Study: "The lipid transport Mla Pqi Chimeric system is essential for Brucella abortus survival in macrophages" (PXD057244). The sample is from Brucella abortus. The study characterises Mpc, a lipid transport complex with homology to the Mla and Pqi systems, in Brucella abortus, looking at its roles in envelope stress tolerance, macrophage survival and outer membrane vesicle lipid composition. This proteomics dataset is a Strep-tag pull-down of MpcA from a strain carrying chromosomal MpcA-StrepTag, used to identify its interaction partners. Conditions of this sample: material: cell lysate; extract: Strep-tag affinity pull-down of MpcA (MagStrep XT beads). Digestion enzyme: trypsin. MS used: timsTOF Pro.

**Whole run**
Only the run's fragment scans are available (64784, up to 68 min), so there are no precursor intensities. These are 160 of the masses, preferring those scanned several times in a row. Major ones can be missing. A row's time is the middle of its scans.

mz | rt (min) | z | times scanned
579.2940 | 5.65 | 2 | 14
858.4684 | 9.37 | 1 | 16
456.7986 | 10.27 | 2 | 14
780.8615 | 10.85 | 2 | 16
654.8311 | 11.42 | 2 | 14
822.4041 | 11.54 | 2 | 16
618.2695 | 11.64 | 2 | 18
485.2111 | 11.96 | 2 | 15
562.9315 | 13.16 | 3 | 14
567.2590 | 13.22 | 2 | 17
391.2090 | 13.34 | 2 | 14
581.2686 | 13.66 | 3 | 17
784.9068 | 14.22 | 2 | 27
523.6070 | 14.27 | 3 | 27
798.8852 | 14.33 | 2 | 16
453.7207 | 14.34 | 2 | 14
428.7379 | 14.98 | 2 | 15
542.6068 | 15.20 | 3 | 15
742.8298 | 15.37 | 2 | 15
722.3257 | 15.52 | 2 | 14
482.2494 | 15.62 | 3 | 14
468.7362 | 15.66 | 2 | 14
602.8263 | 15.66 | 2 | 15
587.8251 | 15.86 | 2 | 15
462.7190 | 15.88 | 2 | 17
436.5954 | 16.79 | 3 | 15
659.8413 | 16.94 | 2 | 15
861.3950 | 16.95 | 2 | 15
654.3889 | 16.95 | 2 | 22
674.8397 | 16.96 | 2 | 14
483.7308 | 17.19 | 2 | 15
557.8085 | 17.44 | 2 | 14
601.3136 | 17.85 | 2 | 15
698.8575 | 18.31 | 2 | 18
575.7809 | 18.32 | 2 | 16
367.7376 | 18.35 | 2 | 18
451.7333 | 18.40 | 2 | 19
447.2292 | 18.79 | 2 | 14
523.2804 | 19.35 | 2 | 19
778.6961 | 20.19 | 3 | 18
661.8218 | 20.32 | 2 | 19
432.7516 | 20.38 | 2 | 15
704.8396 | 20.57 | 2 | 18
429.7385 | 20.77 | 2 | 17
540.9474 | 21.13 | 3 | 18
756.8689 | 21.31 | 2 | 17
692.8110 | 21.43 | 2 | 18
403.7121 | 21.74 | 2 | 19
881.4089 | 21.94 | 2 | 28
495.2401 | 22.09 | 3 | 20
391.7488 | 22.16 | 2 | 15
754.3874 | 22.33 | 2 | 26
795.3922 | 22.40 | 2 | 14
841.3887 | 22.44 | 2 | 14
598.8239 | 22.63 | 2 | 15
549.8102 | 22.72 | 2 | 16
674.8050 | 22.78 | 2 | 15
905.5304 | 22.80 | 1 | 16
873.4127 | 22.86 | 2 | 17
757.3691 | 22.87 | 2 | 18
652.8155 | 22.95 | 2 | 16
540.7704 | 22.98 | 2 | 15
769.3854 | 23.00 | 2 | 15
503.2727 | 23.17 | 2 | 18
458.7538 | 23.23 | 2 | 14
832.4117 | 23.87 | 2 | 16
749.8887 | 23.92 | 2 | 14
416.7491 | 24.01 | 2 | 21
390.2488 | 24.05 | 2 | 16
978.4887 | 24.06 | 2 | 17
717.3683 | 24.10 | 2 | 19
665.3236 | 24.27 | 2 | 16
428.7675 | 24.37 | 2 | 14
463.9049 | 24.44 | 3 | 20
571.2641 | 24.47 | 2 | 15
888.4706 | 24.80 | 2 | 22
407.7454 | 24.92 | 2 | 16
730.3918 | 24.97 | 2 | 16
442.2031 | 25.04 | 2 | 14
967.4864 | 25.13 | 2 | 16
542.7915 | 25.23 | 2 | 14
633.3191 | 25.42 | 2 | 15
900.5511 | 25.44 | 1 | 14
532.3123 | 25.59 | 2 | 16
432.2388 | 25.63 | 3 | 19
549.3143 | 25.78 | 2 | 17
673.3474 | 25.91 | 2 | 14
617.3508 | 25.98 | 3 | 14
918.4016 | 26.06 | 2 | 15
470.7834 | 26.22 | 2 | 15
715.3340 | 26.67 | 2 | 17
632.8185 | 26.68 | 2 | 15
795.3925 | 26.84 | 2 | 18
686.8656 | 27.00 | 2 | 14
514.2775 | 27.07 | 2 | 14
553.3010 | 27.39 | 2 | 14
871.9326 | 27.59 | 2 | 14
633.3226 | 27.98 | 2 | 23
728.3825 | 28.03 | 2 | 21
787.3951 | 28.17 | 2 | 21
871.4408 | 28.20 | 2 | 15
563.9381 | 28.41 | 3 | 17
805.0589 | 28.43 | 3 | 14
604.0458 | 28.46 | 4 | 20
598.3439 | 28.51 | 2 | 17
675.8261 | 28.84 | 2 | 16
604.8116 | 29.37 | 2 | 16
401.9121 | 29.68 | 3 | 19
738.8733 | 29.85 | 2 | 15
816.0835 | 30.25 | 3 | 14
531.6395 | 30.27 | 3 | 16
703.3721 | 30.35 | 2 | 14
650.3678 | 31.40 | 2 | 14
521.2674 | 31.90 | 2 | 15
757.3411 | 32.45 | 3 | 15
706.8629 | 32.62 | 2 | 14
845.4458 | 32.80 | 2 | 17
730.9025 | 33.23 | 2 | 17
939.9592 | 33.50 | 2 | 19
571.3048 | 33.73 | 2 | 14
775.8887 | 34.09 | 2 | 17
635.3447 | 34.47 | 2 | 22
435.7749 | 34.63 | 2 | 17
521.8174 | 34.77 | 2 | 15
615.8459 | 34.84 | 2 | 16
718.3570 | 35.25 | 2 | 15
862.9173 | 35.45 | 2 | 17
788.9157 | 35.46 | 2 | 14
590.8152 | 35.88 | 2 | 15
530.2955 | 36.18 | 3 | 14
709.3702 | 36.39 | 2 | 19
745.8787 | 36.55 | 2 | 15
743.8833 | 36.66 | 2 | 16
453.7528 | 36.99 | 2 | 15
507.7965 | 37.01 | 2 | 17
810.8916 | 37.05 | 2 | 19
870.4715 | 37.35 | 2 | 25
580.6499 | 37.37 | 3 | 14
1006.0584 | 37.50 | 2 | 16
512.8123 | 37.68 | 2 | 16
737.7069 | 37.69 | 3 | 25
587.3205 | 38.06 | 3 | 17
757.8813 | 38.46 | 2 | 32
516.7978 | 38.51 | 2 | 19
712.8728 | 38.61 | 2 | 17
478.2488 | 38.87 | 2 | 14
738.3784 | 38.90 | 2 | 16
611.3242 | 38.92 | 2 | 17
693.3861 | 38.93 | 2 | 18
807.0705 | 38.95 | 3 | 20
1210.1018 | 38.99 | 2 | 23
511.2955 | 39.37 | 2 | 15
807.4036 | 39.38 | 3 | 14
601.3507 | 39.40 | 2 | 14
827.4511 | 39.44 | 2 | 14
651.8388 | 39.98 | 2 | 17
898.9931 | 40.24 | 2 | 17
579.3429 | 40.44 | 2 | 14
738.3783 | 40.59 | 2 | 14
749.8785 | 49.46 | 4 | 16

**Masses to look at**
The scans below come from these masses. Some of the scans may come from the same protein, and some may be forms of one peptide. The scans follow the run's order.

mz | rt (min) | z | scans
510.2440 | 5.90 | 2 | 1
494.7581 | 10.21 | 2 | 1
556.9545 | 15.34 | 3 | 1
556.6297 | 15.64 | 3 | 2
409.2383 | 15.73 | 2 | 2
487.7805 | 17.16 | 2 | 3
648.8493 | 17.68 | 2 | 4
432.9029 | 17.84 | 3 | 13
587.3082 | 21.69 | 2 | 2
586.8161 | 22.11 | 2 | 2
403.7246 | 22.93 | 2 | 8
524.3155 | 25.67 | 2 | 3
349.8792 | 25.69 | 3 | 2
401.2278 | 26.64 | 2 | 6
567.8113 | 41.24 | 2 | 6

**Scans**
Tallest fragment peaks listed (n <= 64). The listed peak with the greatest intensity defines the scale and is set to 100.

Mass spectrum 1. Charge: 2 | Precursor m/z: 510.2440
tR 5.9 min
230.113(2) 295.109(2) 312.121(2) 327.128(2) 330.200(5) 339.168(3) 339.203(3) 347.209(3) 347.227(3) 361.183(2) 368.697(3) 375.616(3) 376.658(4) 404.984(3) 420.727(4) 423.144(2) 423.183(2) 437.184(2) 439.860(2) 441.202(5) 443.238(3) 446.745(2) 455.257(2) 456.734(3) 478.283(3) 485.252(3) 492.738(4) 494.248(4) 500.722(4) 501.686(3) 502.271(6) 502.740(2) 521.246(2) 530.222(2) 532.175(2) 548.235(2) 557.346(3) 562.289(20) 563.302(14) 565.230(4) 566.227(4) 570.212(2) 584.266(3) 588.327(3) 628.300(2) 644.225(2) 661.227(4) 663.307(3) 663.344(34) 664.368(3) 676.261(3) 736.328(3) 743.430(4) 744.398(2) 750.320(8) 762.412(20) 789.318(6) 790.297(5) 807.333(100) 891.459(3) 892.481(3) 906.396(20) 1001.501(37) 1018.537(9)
Identified fragments: nothing assigned
Possible sequences: none found

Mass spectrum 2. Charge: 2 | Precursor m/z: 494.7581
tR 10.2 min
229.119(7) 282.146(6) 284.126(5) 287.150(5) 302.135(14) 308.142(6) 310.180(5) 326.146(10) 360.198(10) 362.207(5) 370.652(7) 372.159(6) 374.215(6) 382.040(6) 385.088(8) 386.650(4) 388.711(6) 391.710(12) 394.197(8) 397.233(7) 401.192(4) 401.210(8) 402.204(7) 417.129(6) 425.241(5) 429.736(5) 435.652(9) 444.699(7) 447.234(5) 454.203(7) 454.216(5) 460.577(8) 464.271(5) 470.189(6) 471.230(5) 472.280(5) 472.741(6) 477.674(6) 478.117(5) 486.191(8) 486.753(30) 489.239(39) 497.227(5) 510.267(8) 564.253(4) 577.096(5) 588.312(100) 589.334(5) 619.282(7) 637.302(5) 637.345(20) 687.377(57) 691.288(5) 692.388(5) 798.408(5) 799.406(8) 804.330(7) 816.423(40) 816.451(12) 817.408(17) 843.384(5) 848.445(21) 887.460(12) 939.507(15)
Identified fragments: nothing assigned
Possible sequences: not identified

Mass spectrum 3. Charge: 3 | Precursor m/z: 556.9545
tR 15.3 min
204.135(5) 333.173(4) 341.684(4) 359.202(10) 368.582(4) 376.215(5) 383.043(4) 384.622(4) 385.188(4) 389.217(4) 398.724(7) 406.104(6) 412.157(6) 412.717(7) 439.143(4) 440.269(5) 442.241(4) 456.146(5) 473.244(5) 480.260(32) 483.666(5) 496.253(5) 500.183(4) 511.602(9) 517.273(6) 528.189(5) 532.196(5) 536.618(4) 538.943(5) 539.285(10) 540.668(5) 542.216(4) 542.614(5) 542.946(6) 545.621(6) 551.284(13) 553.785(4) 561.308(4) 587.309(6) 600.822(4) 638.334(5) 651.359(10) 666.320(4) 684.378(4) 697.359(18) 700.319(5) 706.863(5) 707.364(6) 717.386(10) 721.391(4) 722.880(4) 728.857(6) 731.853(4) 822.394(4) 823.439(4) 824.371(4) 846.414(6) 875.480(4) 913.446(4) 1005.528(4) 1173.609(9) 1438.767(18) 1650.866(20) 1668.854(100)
Identified fragments:
717.386 y6
359.202 y6²⁺
480.260 y8²⁺
1173.609 y10
587.309 y10²⁺
651.359 y11²⁺
1438.767 y12
496.253 b4
823.439 b7
697.359 b12²⁺
551.284 p-NH3³⁺
1668.854 p
442.241 int. GIRN(deam)
Possible sequences:
  TEHKDVLEGIRN(deam)EK (very likely, 95%)

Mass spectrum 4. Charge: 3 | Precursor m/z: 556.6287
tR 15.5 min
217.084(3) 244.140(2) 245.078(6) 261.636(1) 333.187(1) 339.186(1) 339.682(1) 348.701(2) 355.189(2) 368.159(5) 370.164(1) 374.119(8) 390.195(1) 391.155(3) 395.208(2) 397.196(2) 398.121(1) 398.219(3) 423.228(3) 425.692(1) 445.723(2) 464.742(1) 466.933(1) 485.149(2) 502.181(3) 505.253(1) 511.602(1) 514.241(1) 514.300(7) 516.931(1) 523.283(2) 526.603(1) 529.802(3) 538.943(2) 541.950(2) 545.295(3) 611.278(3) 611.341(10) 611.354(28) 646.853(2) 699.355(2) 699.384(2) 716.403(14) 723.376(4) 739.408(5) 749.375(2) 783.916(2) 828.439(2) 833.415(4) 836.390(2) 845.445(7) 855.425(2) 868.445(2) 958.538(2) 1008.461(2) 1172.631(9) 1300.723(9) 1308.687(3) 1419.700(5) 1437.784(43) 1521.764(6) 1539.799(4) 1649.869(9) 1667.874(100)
Against scan 3, this peptide measures about 0.98 Da lighter. Shifted by that mass: that scan's y6 to 716.403, y10 to 1172.631, y12 to 1437.784.
Identified fragments:
390.195 y3
716.403 y6
845.445 y7
423.228 y7²⁺
958.538 y8
1172.631 y10
1300.723 y11
1437.784 y12
783.916 y13²⁺
368.159 b3
611.278 b5
505.253 b9²⁺
1521.764 b13
699.384 y6-NH3
1667.874 p
Possible sequences:
  TEHKDVLEGIRNEK (near certain, 99%)

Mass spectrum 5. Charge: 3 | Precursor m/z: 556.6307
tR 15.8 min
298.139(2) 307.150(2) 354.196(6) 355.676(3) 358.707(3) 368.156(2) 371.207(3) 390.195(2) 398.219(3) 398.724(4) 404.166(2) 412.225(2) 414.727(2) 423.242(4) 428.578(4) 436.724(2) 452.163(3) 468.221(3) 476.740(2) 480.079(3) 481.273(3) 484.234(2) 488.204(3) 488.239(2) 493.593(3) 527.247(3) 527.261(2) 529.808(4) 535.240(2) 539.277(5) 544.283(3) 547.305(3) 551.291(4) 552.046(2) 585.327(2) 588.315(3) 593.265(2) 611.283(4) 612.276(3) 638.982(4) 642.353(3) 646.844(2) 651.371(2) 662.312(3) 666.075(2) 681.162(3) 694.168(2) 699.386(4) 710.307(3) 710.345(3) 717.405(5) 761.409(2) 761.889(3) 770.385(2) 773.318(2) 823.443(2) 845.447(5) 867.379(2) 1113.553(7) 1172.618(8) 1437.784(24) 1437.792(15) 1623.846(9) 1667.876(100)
The same precursor as scan 4 and at about the same time. Recurring here: that scan's b3, b5, y3, y7, y10 and y12.
Identified fragments:
390.195 y3
358.707 y6²⁺
845.447 y7
1172.618 y10
1437.784 y12
368.156 b3
611.283 b5
710.345 b6
355.676 b6²⁺
823.443 b7
412.225 b7²⁺
476.740 b8²⁺
642.353 y5-NH3
699.386 y6-NH3
593.265 b5-H2O
468.221 b8-NH3²⁺
1667.876 p
Possible sequences:
  TEHKDVLEGIRNEK (near certain, 99%)

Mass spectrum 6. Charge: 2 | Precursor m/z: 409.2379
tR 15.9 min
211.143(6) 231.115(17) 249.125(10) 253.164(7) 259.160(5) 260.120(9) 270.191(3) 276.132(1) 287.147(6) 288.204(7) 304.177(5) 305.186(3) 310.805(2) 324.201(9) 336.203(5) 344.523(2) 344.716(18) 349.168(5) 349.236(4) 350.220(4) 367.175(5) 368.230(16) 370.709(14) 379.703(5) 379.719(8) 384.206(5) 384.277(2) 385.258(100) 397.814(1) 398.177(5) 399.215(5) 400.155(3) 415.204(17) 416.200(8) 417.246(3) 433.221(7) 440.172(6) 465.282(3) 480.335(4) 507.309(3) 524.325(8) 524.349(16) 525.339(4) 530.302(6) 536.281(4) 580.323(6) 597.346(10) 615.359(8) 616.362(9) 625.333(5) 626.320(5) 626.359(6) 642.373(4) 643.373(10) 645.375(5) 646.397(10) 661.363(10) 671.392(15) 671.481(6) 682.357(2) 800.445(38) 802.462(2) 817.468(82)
Identified fragments: nothing assigned
Possible sequences: no confident match

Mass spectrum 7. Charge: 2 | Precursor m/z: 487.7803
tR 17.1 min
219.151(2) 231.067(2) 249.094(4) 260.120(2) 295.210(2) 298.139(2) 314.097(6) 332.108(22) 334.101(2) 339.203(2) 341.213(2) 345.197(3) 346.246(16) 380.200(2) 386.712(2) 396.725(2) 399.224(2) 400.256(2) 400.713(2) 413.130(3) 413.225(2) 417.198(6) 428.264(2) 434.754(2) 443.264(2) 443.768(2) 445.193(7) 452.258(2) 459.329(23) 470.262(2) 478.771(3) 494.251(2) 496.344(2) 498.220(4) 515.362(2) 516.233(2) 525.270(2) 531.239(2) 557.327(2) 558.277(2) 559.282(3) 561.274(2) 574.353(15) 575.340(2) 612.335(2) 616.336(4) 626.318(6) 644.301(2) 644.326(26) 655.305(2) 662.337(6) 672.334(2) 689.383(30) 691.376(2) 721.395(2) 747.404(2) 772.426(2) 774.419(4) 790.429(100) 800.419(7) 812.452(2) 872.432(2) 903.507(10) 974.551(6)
Identified fragments:
346.246 y3
459.329 y4
574.353 y5
689.383 y6
345.197 y6²⁺
790.429 y7
903.507 y8
452.258 y8²⁺
516.233 b5
557.327 y5-NH3
772.426 y7-H2O
386.712 y7-H2O²⁺
443.264 y8-H2O²⁺
498.220 b5-H2O
478.771 p-H2O²⁺
974.551 p
314.097 int. TDD-H2O
332.108 int. TDD
445.193 int. LTDD
443.768 y8-H2O²⁺ isotope
Possible sequences:
  ALTDDLKAK (near certain, 99%)

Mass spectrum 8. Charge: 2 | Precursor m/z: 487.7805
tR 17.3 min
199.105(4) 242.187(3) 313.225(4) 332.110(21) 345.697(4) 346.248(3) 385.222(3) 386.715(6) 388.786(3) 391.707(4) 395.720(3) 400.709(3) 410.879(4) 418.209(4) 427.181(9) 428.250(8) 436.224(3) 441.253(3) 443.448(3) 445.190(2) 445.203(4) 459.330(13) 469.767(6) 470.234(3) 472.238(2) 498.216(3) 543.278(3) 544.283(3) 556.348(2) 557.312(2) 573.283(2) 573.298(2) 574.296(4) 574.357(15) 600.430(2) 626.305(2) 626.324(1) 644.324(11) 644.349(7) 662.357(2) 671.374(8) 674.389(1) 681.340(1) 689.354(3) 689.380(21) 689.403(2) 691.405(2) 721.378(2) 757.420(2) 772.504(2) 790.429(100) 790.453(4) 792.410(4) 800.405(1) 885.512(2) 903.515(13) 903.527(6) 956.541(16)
Same precursor as scan 7 and at about the same time. Shared peaks include that scan's y3, y4, y5, y6, y7 and y8.
Identified fragments:
346.248 y3
459.330 y4
574.357 y5
689.380 y6
790.429 y7
395.720 y7²⁺
903.515 y8
757.420 b7
556.348 y5-H2O
671.374 y6-H2O
386.715 y7-H2O²⁺
885.512 y8-H2O
498.216 b5-H2O
242.187 int. LK
313.225 int. LKA
332.110 int. TDD
428.250 int. DLKA
472.238 int. DDLK
Possible sequences:
  ALTDDLKAK (near certain, 99%)

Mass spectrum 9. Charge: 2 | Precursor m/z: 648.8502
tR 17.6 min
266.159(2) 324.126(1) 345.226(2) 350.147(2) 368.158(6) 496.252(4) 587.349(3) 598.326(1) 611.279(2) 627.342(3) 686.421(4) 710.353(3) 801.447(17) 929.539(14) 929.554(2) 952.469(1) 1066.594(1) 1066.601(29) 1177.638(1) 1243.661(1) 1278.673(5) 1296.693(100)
Relative to scan 4, this peptide measures about 371.18 Da lighter. Recurring here: that scan's b3 and b5. Shifted by that mass: that scan's y6 to 345.226 (y3 here), y8 to 587.349 (y5 here), y10 to 801.447 (y7 here), y11 to 929.539 (y8 here), y12 to 1066.601 (y9 here).
Identified fragments:
345.226 y3
587.349 y5
686.421 y6
801.447 y7
929.539 y8
1066.601 y9
598.326 y10²⁺
368.158 b3
496.252 b4
611.279 b5
710.353 b6
952.469 b8
1177.638 y10-H2O
350.147 b3-H2O
1296.693 p
266.159 int. HK
Possible sequences:
  TEHKDVLEGIR (near certain, 99%)

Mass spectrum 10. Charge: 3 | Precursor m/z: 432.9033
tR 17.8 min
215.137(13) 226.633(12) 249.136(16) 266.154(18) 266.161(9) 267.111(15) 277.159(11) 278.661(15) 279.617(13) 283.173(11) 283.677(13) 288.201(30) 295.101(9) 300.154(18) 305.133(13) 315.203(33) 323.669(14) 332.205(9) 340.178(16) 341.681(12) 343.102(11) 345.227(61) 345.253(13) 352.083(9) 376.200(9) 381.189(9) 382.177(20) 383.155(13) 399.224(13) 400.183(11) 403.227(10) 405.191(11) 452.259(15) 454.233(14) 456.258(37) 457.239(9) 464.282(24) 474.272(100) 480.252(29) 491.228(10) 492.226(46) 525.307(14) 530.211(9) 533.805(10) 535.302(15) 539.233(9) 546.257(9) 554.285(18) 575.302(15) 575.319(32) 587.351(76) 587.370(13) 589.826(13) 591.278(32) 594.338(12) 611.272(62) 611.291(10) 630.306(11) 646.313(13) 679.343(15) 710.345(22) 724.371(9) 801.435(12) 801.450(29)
The same neutral mass as scan 9, in a different charge state and at about the same time. The peaks in common include that scan's b5, b6, y3, y5 and y7.
Identified fragments:
288.201 y2
345.227 y3
474.272 y4
587.351 y5
801.450 y7
533.805 y9²⁺
611.272 b5
710.345 b6
456.258 y4-H2O
457.239 y4-NH3
300.154 int. LEG
381.189 int. HKD
399.224 int. VLEG
Possible sequences:
  TEHKDVLEGIR (near certain, 99%)

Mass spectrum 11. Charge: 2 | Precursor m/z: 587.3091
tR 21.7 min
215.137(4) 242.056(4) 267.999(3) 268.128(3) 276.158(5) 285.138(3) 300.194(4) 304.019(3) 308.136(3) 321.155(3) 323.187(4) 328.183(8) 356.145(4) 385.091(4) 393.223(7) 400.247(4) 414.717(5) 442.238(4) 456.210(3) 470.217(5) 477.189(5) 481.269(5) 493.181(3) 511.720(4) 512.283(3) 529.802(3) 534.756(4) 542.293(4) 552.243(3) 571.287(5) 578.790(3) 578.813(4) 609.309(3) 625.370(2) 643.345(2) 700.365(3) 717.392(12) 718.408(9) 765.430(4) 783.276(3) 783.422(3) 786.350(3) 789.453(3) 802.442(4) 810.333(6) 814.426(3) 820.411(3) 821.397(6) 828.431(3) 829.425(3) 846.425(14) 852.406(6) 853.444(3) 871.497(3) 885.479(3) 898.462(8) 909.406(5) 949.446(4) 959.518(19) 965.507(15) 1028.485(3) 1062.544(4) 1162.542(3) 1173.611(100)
Identified fragments:
276.158 y2
717.392 y6
846.425 y7
959.518 y8
529.802 y9²⁺
328.183 b3
783.422 b7
898.462 b8
643.345 y5-NH3
700.365 y6-NH3
828.431 y7-H2O
414.717 y7-H2O²⁺
765.430 b7-H2O
300.194 a3
578.790 p-NH3²⁺
1173.611 p
442.238 int. GIRN(deam)
Possible sequences:
  DVLEGIRN(deam)EK (near certain, 98%)

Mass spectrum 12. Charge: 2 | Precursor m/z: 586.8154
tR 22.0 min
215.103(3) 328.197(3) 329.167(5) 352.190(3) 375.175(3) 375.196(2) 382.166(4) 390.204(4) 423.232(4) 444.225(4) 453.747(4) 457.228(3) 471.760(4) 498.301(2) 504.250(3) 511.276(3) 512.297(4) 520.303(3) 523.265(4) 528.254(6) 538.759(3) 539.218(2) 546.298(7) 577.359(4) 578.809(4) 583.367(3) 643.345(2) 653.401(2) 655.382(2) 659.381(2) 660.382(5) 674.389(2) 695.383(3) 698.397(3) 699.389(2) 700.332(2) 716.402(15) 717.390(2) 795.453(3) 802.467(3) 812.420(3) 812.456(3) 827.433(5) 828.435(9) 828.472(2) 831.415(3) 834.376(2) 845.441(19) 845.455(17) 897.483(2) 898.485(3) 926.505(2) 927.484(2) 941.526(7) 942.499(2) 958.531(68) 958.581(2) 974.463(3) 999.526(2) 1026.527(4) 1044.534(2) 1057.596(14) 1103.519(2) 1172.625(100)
Relative to scan 11, the neutral mass is about 0.99 Da lighter. Moved by the same mass: scan 11's b8 to 897.483, y6 to 716.402, y7 to 845.441, y8 to 958.531.
Identified fragments:
390.204 y3
546.298 y4
659.381 y5
716.402 y6
845.441 y7
423.232 y7²⁺
958.531 y8
1057.596 y9
215.103 b2
457.228 b4
897.483 b8
1026.527 b9
698.397 y6-H2O
699.389 y6-NH3
827.433 y7-H2O
520.303 y9-H2O²⁺
1172.625 p
Possible sequences:
  DVLEGIRNEK (near certain, 99%)

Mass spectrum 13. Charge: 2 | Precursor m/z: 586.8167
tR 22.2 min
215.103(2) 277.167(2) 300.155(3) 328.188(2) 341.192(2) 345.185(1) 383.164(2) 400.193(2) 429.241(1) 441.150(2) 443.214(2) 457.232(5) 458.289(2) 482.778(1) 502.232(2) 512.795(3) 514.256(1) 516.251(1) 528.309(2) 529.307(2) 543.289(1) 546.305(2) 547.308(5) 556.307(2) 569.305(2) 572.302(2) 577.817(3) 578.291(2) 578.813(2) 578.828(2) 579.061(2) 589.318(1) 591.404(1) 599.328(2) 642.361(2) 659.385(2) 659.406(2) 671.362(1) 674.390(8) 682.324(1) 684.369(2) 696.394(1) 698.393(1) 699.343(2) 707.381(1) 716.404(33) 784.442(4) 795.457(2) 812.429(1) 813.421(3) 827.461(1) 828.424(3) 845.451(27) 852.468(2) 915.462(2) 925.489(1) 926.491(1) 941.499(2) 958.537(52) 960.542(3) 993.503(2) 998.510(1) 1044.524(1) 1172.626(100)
The same precursor as scan 12 and at about the same time. Shared peaks include scan 12's b2, b4, y4, y5, y6, y7 and y8.
Identified fragments:
546.305 y4
659.385 y5
716.404 y6
845.451 y7
958.537 y8
529.307 y9²⁺
215.103 b2
328.188 b3
457.232 b4
514.256 b5
642.361 y5-NH3
698.393 y6-H2O
828.424 y7-NH3
941.499 y8-NH3
577.817 p-H2O²⁺
1172.626 p
300.155 int. LEG
400.193 int. RNE
Possible sequences:
  DVLEGIRNEK (near certain, 99%)

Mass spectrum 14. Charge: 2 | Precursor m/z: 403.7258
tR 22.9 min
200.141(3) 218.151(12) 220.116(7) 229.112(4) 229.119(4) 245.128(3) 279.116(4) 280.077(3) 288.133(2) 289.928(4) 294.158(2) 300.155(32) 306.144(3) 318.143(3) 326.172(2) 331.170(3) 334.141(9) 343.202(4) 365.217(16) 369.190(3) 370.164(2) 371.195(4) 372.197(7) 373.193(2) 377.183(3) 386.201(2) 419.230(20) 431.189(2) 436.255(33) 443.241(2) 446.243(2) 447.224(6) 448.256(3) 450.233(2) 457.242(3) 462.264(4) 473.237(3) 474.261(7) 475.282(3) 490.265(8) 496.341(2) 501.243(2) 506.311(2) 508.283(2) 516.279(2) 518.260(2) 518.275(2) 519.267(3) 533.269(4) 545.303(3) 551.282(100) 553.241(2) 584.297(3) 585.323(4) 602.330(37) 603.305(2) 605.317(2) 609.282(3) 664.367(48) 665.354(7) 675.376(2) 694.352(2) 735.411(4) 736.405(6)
Identified fragments:
218.151 y2
365.217 y3
436.255 y4
551.282 y5
664.367 y6
735.411 y7
371.195 b4
200.141 y2-H2O
419.230 y4-NH3
533.269 y5-H2O
229.119 int. ID
300.155 int. AID
334.141 int. DAF
447.224 int. IDAF
Possible sequences:
  AAIDAFAK (near certain, 99%)

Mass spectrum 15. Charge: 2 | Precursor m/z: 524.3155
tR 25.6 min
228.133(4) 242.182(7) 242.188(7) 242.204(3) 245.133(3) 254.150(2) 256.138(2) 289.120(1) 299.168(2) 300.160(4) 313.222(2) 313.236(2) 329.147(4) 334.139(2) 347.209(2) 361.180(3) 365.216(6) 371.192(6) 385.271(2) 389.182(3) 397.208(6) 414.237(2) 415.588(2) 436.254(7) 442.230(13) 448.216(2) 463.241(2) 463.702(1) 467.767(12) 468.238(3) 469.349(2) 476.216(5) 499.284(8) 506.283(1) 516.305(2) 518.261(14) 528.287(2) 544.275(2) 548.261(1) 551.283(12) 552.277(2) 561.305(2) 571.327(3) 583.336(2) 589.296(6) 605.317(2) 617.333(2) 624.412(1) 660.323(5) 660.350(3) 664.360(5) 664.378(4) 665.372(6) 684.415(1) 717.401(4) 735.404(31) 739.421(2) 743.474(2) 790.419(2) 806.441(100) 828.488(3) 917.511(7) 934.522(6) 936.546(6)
Against scan 14, the neutral mass is about 241.18 Da heavier. Shared peaks include scan 14's y3, y4, y5, y6 and y7.
Identified fragments:
365.216 y3
436.254 y4
551.283 y5
664.360 y6
735.404 y7
806.441 y8
934.522 y9
467.767 y9²⁺
242.188 b2
313.222 b3
717.401 y7-H2O
917.511 y9-NH3
334.139 int. DAF
371.192 int. AAID
Possible sequences:
  LKAAIDAFAK (near certain, 99%)

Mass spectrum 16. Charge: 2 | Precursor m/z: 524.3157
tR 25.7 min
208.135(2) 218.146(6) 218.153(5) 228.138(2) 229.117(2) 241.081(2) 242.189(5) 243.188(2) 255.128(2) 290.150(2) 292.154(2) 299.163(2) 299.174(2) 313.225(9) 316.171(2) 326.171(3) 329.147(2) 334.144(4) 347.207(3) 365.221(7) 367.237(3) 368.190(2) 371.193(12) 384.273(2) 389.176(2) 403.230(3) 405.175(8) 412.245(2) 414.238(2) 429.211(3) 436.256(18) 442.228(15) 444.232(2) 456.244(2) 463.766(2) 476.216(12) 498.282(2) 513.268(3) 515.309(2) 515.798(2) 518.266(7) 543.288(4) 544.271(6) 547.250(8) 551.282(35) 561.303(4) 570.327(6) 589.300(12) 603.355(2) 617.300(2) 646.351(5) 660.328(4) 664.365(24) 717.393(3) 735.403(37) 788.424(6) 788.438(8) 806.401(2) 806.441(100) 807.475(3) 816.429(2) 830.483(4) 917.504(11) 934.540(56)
Same precursor as scan 15 and at about the same time. Shared peaks include scan 15's b3, y3, y4, y5, y6, y7, y8 and y9.
Identified fragments:
218.153 y2
365.221 y3
436.256 y4
551.282 y5
664.365 y6
735.403 y7
806.441 y8
934.540 y9
242.189 b2
313.225 b3
830.483 b8
347.207 y3-H2O
646.351 y6-H2O
717.393 y7-H2O
788.424 y8-H2O
917.504 y9-NH3
367.237 b4-NH3
515.309 p-H2O²⁺
515.798 p-NH3²⁺
229.117 int. ID
290.150 int. AFA
334.144 int. DAF
371.193 int. AAID
Possible sequences:
  LKAAIDAFAK (near certain, 99%)

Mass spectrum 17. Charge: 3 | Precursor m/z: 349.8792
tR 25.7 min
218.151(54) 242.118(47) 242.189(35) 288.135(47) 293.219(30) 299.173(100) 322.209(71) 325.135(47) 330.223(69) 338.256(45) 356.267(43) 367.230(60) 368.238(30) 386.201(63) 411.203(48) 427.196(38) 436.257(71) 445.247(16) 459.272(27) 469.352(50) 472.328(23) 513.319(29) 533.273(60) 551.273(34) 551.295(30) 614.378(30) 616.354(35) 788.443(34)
Same neutral mass as scan 15, in a different charge state and at about the same time. Recurring here: that scan's b2, y4 and y5.
Identified fragments:
218.151 y2
436.257 y4
551.273 y5
242.189 b2
533.273 y5-H2O
788.443 y8-H2O
367.230 b4-NH3
Possible sequences:
  LKAAIDAFAK (very likely, 90%)

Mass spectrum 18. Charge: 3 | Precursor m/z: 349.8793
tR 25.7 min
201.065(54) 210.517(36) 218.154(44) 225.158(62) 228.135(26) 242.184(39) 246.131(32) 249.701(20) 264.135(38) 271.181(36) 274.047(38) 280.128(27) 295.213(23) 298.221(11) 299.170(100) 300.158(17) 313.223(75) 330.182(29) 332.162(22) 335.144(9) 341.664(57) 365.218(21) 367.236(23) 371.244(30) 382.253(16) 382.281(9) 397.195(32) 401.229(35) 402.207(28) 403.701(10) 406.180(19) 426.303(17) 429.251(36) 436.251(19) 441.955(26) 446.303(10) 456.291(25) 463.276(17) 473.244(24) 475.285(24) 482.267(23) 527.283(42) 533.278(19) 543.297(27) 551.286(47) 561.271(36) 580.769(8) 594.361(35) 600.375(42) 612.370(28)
Same precursor as scan 17 and at about the same time. The peaks in common include scan 17's b2, y2, y4 and y5.
Identified fragments:
218.154 y2
365.218 y3
436.251 y4
551.286 y5
242.184 b2
313.223 b3
612.370 b6
533.278 y5-H2O
225.158 b2-NH3
295.213 b3-H2O
367.236 b4-NH3
594.361 b6-H2O
Possible sequences:
  LKAAIDAFAK (near certain, 99%)

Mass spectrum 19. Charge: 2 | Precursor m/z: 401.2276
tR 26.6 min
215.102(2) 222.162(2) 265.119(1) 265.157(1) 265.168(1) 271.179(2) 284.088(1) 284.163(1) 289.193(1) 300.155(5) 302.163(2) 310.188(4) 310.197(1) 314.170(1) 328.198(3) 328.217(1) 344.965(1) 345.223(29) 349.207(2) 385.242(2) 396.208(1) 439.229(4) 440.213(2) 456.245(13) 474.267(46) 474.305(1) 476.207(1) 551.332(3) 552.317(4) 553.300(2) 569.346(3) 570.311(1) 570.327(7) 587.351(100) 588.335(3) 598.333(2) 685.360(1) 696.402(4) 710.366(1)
Compared with scan 12, the neutral mass is about 371.18 Da lighter. Shared peaks include scan 12's b2. Shifted by that mass: scan 12's y6 to 345.223 (y3 here), y7 to 474.267 (y4 here), y8 to 587.351 (y5 here).
Identified fragments:
345.223 y3
474.267 y4
587.351 y5
215.102 b2
271.179 y2-NH3
328.198 y3-NH3
569.346 y5-H2O
570.327 y5-NH3
300.155 int. LEG
Possible sequences:
  DVLEGIR (very likely, 95%)

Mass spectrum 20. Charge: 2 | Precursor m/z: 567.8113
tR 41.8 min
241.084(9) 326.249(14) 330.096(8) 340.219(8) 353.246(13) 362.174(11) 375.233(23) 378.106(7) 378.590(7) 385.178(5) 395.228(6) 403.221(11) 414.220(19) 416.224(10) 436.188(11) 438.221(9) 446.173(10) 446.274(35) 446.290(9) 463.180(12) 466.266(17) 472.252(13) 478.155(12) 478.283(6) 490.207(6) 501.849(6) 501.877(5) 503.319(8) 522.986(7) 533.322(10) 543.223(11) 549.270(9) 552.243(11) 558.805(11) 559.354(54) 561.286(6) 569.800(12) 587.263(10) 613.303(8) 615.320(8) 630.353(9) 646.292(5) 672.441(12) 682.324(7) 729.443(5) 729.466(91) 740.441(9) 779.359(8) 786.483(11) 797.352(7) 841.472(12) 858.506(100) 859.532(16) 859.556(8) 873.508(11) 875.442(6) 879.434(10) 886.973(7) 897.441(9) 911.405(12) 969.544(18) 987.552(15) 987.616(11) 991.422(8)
Identified fragments:
375.233 y3
446.274 y4
559.354 y5
672.441 y6
729.466 y7
858.506 y8
987.552 y9
463.180 b4
841.472 y8-NH3
969.544 y9-H2O
558.805 p-H2O²⁺
Possible sequences:
  FEEGLLASLR (near certain, 99%)

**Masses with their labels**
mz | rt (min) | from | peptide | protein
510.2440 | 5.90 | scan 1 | unknown | -
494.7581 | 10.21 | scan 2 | unknown | -
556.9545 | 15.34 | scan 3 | TEHKDVLEGIRN(deam)EK | atpA
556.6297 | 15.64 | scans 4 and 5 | TEHKDVLEGIRNEK | atpA
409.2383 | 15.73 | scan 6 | unknown | -
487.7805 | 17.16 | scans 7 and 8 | ALTDDLKAK | atpA
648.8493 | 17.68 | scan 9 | TEHKDVLEGIR | atpA
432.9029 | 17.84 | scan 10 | TEHKDVLEGIR | atpA
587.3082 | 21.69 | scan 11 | DVLEGIRN(deam)EK | atpA
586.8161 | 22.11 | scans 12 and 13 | DVLEGIRNEK | atpA
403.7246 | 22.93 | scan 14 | AAIDAFAK | atpA
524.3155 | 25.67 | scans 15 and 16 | LKAAIDAFAK | atpA
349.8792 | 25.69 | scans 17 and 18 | LKAAIDAFAK | atpA
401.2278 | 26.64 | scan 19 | DVLEGIR | atpA
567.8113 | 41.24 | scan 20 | FEEGLLASLR | atpA

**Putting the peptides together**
- Scans 3, 4, 5, 7, 8, 9, 10, 11, 12, 13, 14, 15, 16, 17, 18, 19 and 20: 8 peptides of ATP synthase subunit alpha (atpA, Q57B86). These scans cover residues 464-506 of its 509 residues.